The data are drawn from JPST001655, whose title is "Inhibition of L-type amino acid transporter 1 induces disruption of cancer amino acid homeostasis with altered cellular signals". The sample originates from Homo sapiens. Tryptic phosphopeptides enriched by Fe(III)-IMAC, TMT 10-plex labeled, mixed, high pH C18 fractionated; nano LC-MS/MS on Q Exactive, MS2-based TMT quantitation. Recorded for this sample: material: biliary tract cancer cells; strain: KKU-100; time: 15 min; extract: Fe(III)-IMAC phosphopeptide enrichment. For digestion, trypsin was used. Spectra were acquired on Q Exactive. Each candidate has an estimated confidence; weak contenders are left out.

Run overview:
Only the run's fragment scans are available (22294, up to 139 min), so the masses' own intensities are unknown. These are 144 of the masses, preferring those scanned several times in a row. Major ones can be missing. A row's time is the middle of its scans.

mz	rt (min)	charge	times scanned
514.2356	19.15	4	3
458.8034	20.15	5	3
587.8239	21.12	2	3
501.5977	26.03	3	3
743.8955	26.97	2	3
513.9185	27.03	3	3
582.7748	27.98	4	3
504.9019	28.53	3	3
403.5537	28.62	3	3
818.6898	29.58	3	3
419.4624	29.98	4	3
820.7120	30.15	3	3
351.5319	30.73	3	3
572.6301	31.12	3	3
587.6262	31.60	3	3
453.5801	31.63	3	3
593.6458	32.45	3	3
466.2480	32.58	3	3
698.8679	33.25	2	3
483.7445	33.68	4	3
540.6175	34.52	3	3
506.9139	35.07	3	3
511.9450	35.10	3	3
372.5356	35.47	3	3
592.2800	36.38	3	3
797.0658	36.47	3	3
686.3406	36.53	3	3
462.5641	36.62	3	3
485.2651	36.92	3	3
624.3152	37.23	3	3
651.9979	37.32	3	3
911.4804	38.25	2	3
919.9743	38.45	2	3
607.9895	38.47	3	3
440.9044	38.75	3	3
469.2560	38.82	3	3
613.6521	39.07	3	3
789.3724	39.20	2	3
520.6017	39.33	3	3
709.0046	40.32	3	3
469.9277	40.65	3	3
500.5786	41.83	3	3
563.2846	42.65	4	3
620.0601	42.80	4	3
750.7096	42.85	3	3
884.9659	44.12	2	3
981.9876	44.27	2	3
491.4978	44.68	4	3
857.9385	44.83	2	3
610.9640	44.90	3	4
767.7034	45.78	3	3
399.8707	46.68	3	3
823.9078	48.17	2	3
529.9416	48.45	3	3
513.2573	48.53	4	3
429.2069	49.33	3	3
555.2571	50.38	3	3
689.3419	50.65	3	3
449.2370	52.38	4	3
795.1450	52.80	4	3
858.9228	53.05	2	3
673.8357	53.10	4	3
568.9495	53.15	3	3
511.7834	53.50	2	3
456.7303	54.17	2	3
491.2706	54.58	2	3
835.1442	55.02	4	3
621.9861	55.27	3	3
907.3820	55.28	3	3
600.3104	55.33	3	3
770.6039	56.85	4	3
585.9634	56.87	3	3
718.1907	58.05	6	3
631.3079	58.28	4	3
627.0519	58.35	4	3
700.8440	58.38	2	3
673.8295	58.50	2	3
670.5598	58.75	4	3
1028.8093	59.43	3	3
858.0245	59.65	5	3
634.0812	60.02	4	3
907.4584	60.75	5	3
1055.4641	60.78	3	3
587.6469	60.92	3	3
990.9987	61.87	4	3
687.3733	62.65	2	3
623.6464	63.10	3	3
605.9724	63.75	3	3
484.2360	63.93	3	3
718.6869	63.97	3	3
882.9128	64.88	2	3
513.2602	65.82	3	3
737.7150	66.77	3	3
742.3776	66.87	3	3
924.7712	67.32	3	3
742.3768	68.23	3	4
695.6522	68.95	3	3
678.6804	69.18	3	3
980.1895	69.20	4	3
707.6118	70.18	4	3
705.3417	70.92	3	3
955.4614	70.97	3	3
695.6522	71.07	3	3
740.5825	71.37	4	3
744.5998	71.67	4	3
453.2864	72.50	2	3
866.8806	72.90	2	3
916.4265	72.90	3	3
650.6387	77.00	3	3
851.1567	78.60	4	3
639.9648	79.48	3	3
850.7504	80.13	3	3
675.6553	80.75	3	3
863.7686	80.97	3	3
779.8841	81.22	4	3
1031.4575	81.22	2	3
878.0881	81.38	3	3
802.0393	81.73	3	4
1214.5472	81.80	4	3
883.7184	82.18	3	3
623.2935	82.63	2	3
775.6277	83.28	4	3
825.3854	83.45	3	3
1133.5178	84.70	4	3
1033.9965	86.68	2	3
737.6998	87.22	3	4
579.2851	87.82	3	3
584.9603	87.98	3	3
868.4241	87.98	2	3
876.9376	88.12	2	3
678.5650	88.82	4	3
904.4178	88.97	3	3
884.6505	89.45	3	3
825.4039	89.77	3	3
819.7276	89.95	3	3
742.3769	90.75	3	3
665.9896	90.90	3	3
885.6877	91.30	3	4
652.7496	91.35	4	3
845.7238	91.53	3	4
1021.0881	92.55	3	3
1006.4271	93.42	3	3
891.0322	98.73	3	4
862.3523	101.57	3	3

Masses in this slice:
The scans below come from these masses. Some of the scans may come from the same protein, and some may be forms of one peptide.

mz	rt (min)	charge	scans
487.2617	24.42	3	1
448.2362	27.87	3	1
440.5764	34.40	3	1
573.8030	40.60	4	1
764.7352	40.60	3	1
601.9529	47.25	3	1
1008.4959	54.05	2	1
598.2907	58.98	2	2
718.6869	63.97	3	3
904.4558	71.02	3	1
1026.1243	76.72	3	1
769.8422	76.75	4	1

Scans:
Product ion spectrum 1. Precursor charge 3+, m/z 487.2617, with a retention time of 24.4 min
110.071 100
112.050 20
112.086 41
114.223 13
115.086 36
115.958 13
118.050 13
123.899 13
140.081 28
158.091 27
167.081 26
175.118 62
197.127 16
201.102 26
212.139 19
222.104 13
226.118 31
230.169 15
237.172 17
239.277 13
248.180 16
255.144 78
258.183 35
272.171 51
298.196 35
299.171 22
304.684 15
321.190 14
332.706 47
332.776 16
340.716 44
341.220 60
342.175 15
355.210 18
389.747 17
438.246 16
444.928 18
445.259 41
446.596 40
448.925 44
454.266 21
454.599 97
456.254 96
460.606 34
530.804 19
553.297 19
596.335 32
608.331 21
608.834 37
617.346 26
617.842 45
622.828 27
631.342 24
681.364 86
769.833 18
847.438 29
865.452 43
Interpreted peaks: none made
Sequence: unidentified

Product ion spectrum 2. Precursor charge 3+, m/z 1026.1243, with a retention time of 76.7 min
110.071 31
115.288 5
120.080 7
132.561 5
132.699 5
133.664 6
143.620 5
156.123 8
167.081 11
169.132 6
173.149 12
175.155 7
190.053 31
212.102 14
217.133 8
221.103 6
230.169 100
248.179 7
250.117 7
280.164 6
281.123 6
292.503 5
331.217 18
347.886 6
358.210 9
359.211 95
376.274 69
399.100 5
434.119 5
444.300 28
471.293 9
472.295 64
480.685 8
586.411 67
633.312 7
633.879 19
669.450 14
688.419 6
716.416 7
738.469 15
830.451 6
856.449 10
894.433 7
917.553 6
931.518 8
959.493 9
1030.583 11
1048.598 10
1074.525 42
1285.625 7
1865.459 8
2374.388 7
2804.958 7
Interpreted peaks:
376.274  y1 +K[TMT6plex]
586.411  y3 +PL
359.211  b1 +[TMT6plex]-E
472.295  b2 +I
716.416  b4 +PF
830.451  b5 +N
959.493  b6 +E
1074.525  b7 +D
1285.625  b9 +PN
669.450  y4-H3PO4
331.217  a1
444.300  a2
688.419  a4
212.102  internal PN
358.210  internal IPF
110.071  H immonium
120.080  F immonium
230.169  intact tag
Sequence: [TMT6plex]-EIPFNEDPNPNTHS[Phospho]S[Phospho]GPST[Phospho]PLK[TMT6plex] 0.20 / [TMT6plex]-EIPFNEDPNPNTHS[Phospho]SGPS[Phospho]T[Phospho]PLK[TMT6plex] 0.15 / [TMT6plex]-EIPFNEDPNPNTHSS[Phospho]GPS[Phospho]T[Phospho]PLK[TMT6plex] 0.15 / [TMT6plex]-EIPFNEDPNPNT[Phospho]HS[Phospho]SGPST[Phospho]PLK[TMT6plex] 0.15
Positional isomers that this scan does not fully resolve.

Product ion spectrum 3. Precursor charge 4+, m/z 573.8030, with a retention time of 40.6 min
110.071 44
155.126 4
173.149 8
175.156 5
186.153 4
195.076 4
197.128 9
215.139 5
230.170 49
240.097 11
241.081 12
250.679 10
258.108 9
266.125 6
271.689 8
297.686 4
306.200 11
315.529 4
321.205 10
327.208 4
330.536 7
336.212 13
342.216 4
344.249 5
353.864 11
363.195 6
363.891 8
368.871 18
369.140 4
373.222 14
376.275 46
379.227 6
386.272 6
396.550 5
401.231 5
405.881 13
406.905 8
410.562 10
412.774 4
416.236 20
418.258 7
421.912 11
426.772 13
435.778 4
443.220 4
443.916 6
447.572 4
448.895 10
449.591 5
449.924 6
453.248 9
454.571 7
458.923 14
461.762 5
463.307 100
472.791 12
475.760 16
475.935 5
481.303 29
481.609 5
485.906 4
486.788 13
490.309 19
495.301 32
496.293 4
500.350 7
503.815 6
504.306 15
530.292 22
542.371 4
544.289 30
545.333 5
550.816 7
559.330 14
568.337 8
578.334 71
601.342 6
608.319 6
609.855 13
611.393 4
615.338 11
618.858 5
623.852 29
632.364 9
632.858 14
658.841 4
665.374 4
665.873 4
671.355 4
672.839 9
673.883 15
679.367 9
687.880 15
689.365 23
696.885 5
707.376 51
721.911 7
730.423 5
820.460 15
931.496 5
Interpreted peaks:
376.275  y1 +K[TMT6plex]
463.307  y2 +S
578.334  y3 +D
707.376  y4 +E
820.460  y5 +L
386.272  b1 +[TMT6plex]-R
542.371  b2 +R
271.689  b2 2+
475.760  b5 2+ +S[Phospho]LQ
544.289  b6 2+ +H
363.195  b6 3+
608.319  b7 2+ +Q
405.881  b7 3+
672.839  b8 2+ +E
448.895  b8 3+
689.365  y4-H2O
931.496  y6-NH3
611.393  b3-H3PO4
306.200  b3-H3PO4 2+
426.772  b5-H3PO4 2+
495.301  b6-H3PO4 2+
559.330  b7-H3PO4 2+
623.852  b8-H3PO4 2+
687.880  b9-H3PO4 2+
240.097  internal QE-H2O
258.108  internal QE
266.125  internal QH
110.071  H immonium
230.170  intact tag
Sequence: [TMT6plex]-RRS[Phospho]LQHQEQLEDSK[TMT6plex] 0.99

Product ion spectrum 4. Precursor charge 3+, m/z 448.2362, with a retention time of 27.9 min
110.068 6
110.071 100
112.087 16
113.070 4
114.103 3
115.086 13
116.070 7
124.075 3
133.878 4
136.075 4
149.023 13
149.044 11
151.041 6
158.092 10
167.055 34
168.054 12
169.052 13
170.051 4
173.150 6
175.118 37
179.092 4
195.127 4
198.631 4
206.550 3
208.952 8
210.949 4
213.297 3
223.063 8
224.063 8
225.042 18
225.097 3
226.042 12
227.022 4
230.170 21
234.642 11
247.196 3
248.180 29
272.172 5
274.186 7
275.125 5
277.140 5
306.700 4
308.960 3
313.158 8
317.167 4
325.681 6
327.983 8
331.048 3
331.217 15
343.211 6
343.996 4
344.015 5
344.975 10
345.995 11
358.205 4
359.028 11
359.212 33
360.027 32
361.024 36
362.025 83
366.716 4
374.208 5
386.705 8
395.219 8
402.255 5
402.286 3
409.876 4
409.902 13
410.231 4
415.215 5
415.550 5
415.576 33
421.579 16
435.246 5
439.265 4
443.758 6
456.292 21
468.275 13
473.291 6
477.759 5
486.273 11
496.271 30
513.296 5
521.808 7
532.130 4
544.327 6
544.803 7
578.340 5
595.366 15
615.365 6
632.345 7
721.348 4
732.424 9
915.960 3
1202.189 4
Interpreted peaks:
175.118  y1 +R
274.186  y2 +V
359.212  b1 +[TMT6plex]-E
496.271  b2 +H
317.167  b3 2+ +H
395.219  b4 2+ +R
158.092  y1-NH3
343.211  y3-H3PO4
456.292  y4-H3PO4
306.700  y5-H3PO4 2+
415.215  y6-H2O 2+
443.758  y7-H3PO4 2+
386.705  b4-NH3 2+
486.273  b6-H3PO4 2+
331.217  a1
468.275  a2
415.576  p-H3PO4 3+
110.071  H immonium
112.087  R-NH3 immonium
230.170  intact tag
Sequence: [TMT6plex]-EHHRLS[Phospho]VR 0.95

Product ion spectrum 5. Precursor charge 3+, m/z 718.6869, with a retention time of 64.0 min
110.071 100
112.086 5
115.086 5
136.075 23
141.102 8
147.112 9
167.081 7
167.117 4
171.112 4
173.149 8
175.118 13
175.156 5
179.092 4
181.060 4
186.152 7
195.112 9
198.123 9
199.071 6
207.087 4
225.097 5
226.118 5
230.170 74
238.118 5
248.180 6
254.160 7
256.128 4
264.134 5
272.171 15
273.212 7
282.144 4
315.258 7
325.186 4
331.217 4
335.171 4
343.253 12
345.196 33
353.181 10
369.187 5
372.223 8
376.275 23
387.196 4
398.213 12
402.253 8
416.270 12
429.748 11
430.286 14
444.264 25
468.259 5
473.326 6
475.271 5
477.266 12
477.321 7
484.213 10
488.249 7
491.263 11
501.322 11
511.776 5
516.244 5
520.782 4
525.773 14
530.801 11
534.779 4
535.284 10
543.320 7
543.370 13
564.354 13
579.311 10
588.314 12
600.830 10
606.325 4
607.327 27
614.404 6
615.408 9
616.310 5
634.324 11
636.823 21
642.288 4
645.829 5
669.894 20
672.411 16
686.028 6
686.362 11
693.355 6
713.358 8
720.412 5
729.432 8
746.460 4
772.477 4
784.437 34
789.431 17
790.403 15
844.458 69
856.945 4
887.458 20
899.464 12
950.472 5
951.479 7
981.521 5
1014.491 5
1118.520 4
Interpreted peaks:
376.275  y1 +K[TMT6plex]
477.321  y2 +T
564.354  y3 +S
784.437  y5 +GY
899.464  y6 +D
1014.491  y7 +D
634.324  y9 2+ +PR
345.196  b1 +[TMT6plex]-D
444.264  b2 +V
607.327  b3 +Y
720.412  b4 +L
789.431  b5-H3PO4
579.311  b8-H3PO4 2+
636.823  b9-H3PO4 2+
416.270  a2
686.028  p-H3PO4 3+
369.187  internal PRD
484.213  internal PRDD
112.086  R-NH3 immonium
136.075  Y immonium
230.170  intact tag
686.362  p-H3PO4 3+ isotope
Sequence: [TMT6plex]-DVYLS[Phospho]PRDDGYSTK[TMT6plex] 0.99

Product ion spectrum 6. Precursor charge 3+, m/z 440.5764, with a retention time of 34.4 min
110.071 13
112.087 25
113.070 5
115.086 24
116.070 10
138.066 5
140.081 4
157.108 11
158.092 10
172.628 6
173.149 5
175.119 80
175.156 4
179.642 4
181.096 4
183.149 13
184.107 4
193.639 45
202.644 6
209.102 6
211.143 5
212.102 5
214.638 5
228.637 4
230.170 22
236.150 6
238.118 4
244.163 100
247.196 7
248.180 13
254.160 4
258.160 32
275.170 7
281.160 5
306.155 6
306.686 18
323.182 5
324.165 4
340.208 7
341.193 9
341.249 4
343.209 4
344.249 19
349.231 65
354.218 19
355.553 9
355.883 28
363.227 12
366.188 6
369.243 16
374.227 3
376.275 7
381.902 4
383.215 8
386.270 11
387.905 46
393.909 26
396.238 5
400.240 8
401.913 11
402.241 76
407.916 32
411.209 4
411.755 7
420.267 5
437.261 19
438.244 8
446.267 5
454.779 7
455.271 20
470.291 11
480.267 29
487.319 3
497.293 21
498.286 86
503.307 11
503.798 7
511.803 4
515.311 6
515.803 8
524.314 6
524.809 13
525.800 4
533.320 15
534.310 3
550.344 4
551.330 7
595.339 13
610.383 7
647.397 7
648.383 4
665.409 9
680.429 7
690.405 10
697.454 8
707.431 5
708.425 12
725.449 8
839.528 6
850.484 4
Interpreted peaks:
175.119  y1 +R
386.270  b1 +[TMT6plex]-R
193.639  b1 2+
515.311  b2 +E
258.160  b2 2+
306.686  b3 2+ +P
725.449  b4 +L
363.227  b4 2+
411.755  b5 2+ +P
157.108  y1-H2O
158.092  y1-NH3
400.240  y3-H3PO4
497.293  y4-H3PO4
498.286  b2-NH3
595.339  b3-NH3
707.431  b4-H2O
708.425  b4-NH3
446.267  b6-H3PO4 2+
524.314  b7-H3PO4 2+
487.319  a2
697.454  a4
407.916  p-H3PO4 3+
112.087  R-NH3 immonium
230.170  intact tag
Sequence: [TMT6plex]-REPLPS[Phospho]RR 0.99

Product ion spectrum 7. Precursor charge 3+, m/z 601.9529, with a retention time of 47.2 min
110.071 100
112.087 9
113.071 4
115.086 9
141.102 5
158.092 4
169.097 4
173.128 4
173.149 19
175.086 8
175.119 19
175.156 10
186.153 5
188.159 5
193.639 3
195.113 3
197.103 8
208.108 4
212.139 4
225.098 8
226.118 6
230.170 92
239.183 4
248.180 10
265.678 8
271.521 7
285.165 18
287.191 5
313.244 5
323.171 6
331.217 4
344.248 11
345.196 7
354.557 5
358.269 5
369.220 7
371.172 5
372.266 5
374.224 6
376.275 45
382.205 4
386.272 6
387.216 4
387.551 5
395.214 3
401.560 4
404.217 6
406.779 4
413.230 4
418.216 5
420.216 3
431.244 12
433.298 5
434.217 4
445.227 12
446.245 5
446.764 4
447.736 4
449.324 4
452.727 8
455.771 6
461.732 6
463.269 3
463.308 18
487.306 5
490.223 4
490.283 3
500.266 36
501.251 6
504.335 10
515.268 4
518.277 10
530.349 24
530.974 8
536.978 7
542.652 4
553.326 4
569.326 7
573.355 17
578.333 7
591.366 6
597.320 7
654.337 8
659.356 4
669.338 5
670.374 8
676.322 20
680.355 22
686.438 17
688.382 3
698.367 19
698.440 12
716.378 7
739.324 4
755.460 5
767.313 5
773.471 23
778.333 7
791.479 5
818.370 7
Interpreted peaks:
376.275  y1 +K[TMT6plex]
504.335  y2 +Q
287.191  b1 +[TMT6plex]-G
374.224  b2 +S
431.244  b3 +G
487.306  y2-NH3
573.355  y3-H3PO4
686.438  y4-H3PO4
773.471  y5-H3PO4
455.771  y6-H3PO4 2+
413.230  b3-H2O
500.266  b4-H3PO4
597.320  b5-H3PO4
698.367  b6-H3PO4
778.333  b6-H2O
418.216  b7-H3PO4 2+
461.732  b8-H3PO4 2+
518.277  b9-H3PO4 2+
110.071  H immonium
230.170  intact tag
Sequence: [TMT6plex]-GSGS[Phospho]PTHSLS[Phospho]QK[TMT6plex] 0.80 / [TMT6plex]-GSGSPT[Phospho]HSLS[Phospho]QK[TMT6plex] 0.15
Positional isomers that this scan does not fully resolve.

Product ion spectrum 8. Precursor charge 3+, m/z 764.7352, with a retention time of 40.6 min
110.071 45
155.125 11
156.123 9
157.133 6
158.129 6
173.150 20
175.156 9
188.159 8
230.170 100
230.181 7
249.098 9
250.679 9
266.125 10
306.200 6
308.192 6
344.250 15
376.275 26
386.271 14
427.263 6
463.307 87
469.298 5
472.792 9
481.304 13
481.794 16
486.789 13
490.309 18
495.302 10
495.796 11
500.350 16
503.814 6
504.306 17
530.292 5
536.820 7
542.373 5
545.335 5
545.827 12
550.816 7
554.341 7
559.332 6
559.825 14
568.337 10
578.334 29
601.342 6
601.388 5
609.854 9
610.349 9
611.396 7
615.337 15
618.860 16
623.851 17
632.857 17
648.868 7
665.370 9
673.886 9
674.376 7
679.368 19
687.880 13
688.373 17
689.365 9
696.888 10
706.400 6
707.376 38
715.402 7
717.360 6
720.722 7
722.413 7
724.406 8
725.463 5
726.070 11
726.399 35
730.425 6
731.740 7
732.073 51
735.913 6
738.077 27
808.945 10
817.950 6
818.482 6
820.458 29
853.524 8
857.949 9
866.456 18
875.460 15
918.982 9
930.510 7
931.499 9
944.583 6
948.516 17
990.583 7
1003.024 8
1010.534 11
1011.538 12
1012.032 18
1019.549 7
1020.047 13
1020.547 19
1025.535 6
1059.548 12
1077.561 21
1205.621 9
Same neutral mass as scan 3, in a different charge state and at about the same time. Shared peaks include scan 3's b1, b2, y1, y2, y3, y4 and y5.
Interpreted peaks:
376.275  y1 +K[TMT6plex]
463.307  y2 +S
578.334  y3 +D
707.376  y4 +E
820.458  y5 +L
948.516  y6 +Q
1077.561  y7 +E
1205.621  y8 +Q
386.271  b1 +[TMT6plex]-R
542.373  b2 +R
689.365  y4-H2O
930.510  y6-H2O
931.499  y6-NH3
1059.548  y7-H2O
611.396  b3-H3PO4
306.200  b3-H3PO4 2+
495.302  b6-H3PO4 2+
559.332  b7-H3PO4 2+
623.851  b8-H3PO4 2+
687.880  b9-H3PO4 2+
808.945  b11-H3PO4 2+
866.456  b12-H3PO4 2+
732.073  p-H3PO4 3+
110.071  H immonium
230.170  intact tag
Sequence: [TMT6plex]-RRS[Phospho]LQHQEQLEDSK[TMT6plex] 0.99

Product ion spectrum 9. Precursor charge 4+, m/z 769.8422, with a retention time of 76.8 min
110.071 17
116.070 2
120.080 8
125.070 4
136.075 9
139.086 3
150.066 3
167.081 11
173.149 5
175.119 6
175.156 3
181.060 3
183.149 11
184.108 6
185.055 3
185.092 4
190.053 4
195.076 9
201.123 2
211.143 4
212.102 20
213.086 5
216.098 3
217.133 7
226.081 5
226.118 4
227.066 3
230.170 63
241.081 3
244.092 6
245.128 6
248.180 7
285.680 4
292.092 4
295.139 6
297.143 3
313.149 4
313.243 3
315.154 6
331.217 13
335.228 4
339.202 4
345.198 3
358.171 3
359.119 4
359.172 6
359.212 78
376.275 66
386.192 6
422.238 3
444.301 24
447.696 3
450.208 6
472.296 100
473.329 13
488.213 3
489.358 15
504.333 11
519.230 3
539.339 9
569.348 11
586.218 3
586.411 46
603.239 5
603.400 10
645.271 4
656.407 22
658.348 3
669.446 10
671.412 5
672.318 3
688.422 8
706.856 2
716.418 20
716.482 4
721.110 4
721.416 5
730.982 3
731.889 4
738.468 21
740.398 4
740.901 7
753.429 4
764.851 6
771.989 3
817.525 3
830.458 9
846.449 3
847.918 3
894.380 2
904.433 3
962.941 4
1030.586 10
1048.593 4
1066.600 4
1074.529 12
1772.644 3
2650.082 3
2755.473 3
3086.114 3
Interpreted peaks:
376.275  y1 +K[TMT6plex]
489.358  y2 +L
586.411  y3 +P
359.212  b1 +[TMT6plex]-E
472.296  b2 +I
569.348  b3 +P
716.418  b4 +F
830.458  b5 +N
1074.529  b7 +ED
669.446  y4-H3PO4
335.228  y4-H3PO4 2+
331.217  a1
444.301  a2
688.422  a4
183.149  internal IP-CO
184.108  internal PN-CO
185.092  internal DP-CO
211.143  internal IP
212.102  internal PN
213.086  internal DP
216.098  internal NT
217.133  internal PF-CO
226.081  internal NE-H2O
244.092  internal NE
245.128  internal PF
295.139  internal PNT-H2O
313.149  internal PNT
359.119  internal NED
359.172  internal PFN
450.208  internal PNTH
488.213  internal PFNE
603.239  internal PFNED
110.071  H immonium
120.080  F immonium
230.170  intact tag
Sequence: [TMT6plex]-EIPFNEDPNPNTHSS[Phospho]GPS[Phospho]T[Phospho]PLK[TMT6plex] 0.20 / [TMT6plex]-EIPFNEDPNPNTHS[Phospho]SGPS[Phospho]T[Phospho]PLK[TMT6plex] 0.15 / [TMT6plex]-EIPFNEDPNPNTHS[Phospho]S[Phospho]GPST[Phospho]PLK[TMT6plex] 0.15 / [TMT6plex]-EIPFNEDPNPNT[Phospho]HSS[Phospho]GPST[Phospho]PLK[TMT6plex] 0.10
Positional isomers that this scan does not fully resolve.

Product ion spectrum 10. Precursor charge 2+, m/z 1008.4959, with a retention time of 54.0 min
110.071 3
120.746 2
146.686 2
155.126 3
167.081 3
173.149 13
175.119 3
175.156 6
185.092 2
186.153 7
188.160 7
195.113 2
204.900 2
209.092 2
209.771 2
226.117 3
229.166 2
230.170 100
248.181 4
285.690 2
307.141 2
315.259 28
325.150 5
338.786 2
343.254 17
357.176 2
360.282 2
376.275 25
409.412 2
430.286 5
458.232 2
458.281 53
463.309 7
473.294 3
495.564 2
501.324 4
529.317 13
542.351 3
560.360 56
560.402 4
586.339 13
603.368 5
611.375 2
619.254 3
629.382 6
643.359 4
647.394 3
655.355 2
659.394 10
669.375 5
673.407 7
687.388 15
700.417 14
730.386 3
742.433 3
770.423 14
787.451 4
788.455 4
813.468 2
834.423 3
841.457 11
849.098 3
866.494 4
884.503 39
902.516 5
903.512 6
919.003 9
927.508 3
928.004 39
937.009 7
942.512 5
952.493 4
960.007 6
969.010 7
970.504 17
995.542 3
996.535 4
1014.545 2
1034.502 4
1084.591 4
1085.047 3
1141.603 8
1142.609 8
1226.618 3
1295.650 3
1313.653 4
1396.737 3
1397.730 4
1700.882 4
Interpreted peaks:
376.275  y1 +K[TMT6plex]
463.309  y2 +S
560.360  y3 +P
343.254  b1 +[TMT6plex]-I
458.281  b2 +D
529.317  b3 +A
586.339  b4 +G
687.388  b5 +T
834.423  b6 +M[Oxidation]
1034.502  b8 +AE
542.351  y3-H2O
629.382  y4-H3PO4
700.417  y5-H3PO4
787.451  y6-H3PO4
884.503  y7-H3PO4
1084.591  y9-H3PO4
669.375  b5-H2O
770.423  b6-CH4SO
841.457  b7-CH4SO
970.504  b8-CH4SO
315.259  a1
430.286  a2
501.324  a3
659.394  a5
167.081  internal PS-H2O
185.092  internal PS
230.170  intact tag
Sequence: [TMT6plex]-IDAGTM[Oxidation]AEPSAS[Phospho]PSK[TMT6plex] 0.85 / [TMT6plex]-IDAGTM[Oxidation]AEPS[Phospho]ASPSK[TMT6plex] 0.15
Positional isomers that this scan does not fully resolve.

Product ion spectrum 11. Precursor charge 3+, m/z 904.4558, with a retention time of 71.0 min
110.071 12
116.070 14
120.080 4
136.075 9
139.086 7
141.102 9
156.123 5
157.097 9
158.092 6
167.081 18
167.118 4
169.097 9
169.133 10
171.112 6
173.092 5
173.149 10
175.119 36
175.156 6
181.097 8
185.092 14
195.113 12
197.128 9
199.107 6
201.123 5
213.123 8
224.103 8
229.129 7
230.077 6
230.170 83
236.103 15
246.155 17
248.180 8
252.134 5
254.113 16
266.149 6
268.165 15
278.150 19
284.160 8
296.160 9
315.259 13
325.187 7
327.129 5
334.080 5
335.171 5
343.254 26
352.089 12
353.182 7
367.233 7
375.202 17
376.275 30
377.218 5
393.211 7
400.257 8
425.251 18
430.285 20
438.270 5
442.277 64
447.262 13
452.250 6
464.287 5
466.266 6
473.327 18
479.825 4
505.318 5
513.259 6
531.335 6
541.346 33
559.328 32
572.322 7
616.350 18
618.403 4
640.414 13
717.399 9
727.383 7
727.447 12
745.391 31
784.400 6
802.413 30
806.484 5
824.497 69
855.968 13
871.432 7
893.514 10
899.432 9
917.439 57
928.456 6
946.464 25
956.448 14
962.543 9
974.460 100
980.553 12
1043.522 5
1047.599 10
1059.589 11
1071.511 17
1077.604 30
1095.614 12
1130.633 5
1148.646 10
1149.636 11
Interpreted peaks:
175.119  y1 +R
246.155  y2 +A
442.277  y4 +PV
541.346  y5 +V
640.414  y6 +V
727.447  y7 +S
824.497  y8 +P
1095.614  y11 +PSS
343.254  b1 +[TMT6plex]-L
430.285  b2 +S
559.328  b3 +E
616.350  b4 +G
745.391  b5 +E
802.413  b6 +G
917.439  b7 +N[Deamidated]
974.460  b8 +G
1071.511  b9 +P
158.092  y1-NH3
229.129  y2-NH3
425.251  y4-NH3
806.484  y8-H2O
893.514  y9-H2O
447.262  y9-H2O 2+
980.553  y10-H2O
1077.604  y11-H2O
1148.646  y12-H2O
946.464  y19-H2O 2+
727.383  b5-H2O
784.400  b6-H2O
899.432  b7-H2O
956.448  b8-H2O
315.259  a1
531.335  a3
717.399  a5
1043.522  a9
141.102  internal AP-CO
157.097  internal PS-CO
167.081  internal PS-H2O
167.118  internal PP-CO
169.097  internal AP
169.133  internal VP-CO
171.112  internal VA
185.092  internal PS
195.113  internal PP
197.128  internal VP
230.077  internal GN[Deamidated]G
252.134  internal GPP
266.149  internal PSV-H2O
268.165  internal VAP
284.160  internal PSV
327.129  internal GN[Deamidated]GP
367.233  internal VPVA
230.170  intact tag
Sequence: [TMT6plex]-LSEGEGN[Deamidated]GPPPT[Phospho]VAPSSPSVVPVAR 0.90

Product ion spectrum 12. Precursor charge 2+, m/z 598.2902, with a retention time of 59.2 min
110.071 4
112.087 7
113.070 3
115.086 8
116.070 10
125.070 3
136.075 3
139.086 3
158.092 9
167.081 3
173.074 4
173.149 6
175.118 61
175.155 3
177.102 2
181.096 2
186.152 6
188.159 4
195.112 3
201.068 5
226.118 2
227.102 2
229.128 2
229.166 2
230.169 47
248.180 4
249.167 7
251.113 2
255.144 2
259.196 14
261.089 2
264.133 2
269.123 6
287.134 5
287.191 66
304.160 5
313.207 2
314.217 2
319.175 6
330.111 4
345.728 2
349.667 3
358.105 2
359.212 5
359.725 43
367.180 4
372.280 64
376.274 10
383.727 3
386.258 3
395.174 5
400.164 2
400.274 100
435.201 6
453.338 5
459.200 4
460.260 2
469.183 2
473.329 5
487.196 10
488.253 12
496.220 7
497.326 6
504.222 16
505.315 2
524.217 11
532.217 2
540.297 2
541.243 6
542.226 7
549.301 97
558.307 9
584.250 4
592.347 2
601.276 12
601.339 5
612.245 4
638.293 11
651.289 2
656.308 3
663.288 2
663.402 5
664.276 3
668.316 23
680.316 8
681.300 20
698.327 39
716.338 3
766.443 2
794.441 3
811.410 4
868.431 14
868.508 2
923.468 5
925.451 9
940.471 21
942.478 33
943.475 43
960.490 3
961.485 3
Interpreted peaks:
175.118  y1 +R
304.160  y2 +E
435.201  y3 +M
287.191  b1 +[TMT6plex]-G
400.274  b2 +L
497.326  b3 +P
158.092  y1-NH3
287.134  y2-NH3
504.222  y4-H3PO4
601.276  y5-H3PO4
698.327  y6-H3PO4
349.667  y6-H3PO4 2+
811.410  y7-H3PO4
663.402  b5-H3PO4
794.441  b6-H3PO4
259.196  a1
372.280  a2
549.301  p-H3PO4 2+
195.112  internal PP
261.089  internal ME
112.087  R-NH3 immonium
230.169  intact tag
Sequence: [TMT6plex]-GLPPS[Phospho]MER 0.99

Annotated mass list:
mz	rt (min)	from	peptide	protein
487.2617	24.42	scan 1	not assigned	-
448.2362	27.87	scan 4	[TMT6plex]-EHHRLS[Phospho]VR	PIMREG
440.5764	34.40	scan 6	[TMT6plex]-REPLPS[Phospho]RR	RBMX (or a close relative)
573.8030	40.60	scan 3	[TMT6plex]-RRS[Phospho]LQHQEQLEDSK[TMT6plex]	PIMREG
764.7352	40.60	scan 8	[TMT6plex]-RRS[Phospho]LQHQEQLEDSK[TMT6plex]	PIMREG
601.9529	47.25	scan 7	[TMT6plex]-GSGS[Phospho]PTHSLS[Phospho]QK[TMT6plex] (site uncertain)	PIMREG
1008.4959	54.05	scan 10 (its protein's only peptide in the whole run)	[TMT6plex]-IDAGTM[Oxidation]AEPSAS[Phospho]PSK[TMT6plex] (site uncertain)	C9orf40 (rests on one peptide)
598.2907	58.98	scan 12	[TMT6plex]-GLPPS[Phospho]MER	RBMX
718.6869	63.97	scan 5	[TMT6plex]-DVYLS[Phospho]PRDDGYSTK[TMT6plex]	RBMX (or a close relative)
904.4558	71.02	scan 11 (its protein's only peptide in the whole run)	[TMT6plex]-LSEGEGN[Deamidated]GPPPT[Phospho]VAPSSPSVVPVAR	TBC1D2B (rests on one peptide)
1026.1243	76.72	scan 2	[TMT6plex]-EIPFNEDPNPNTHS[Phospho]S[Phospho]GPST[Phospho]PLK[TMT6plex] (only a guess)	C2CD5, if the peptide is right
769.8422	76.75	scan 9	[TMT6plex]-EIPFNEDPNPNTHSS[Phospho]GPS[Phospho]T[Phospho]PLK[TMT6plex] (only a guess)	C2CD5, if the peptide is right

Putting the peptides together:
- Scans 3, 4, 7 and 8: 3 peptides of Protein PIMREG (PIMREG, Q9BSJ6). These scans cover residues 14-27, 128-139 and 159-166 of its 248 residues.
- Scans 5, 6 and 12: 3 peptides of RNA-binding motif protein, X chromosome (RBMX, P38159). These scans cover residues 196-217 and 348-355 of its 391 residues. 2 of the peptides could also come from a close relative.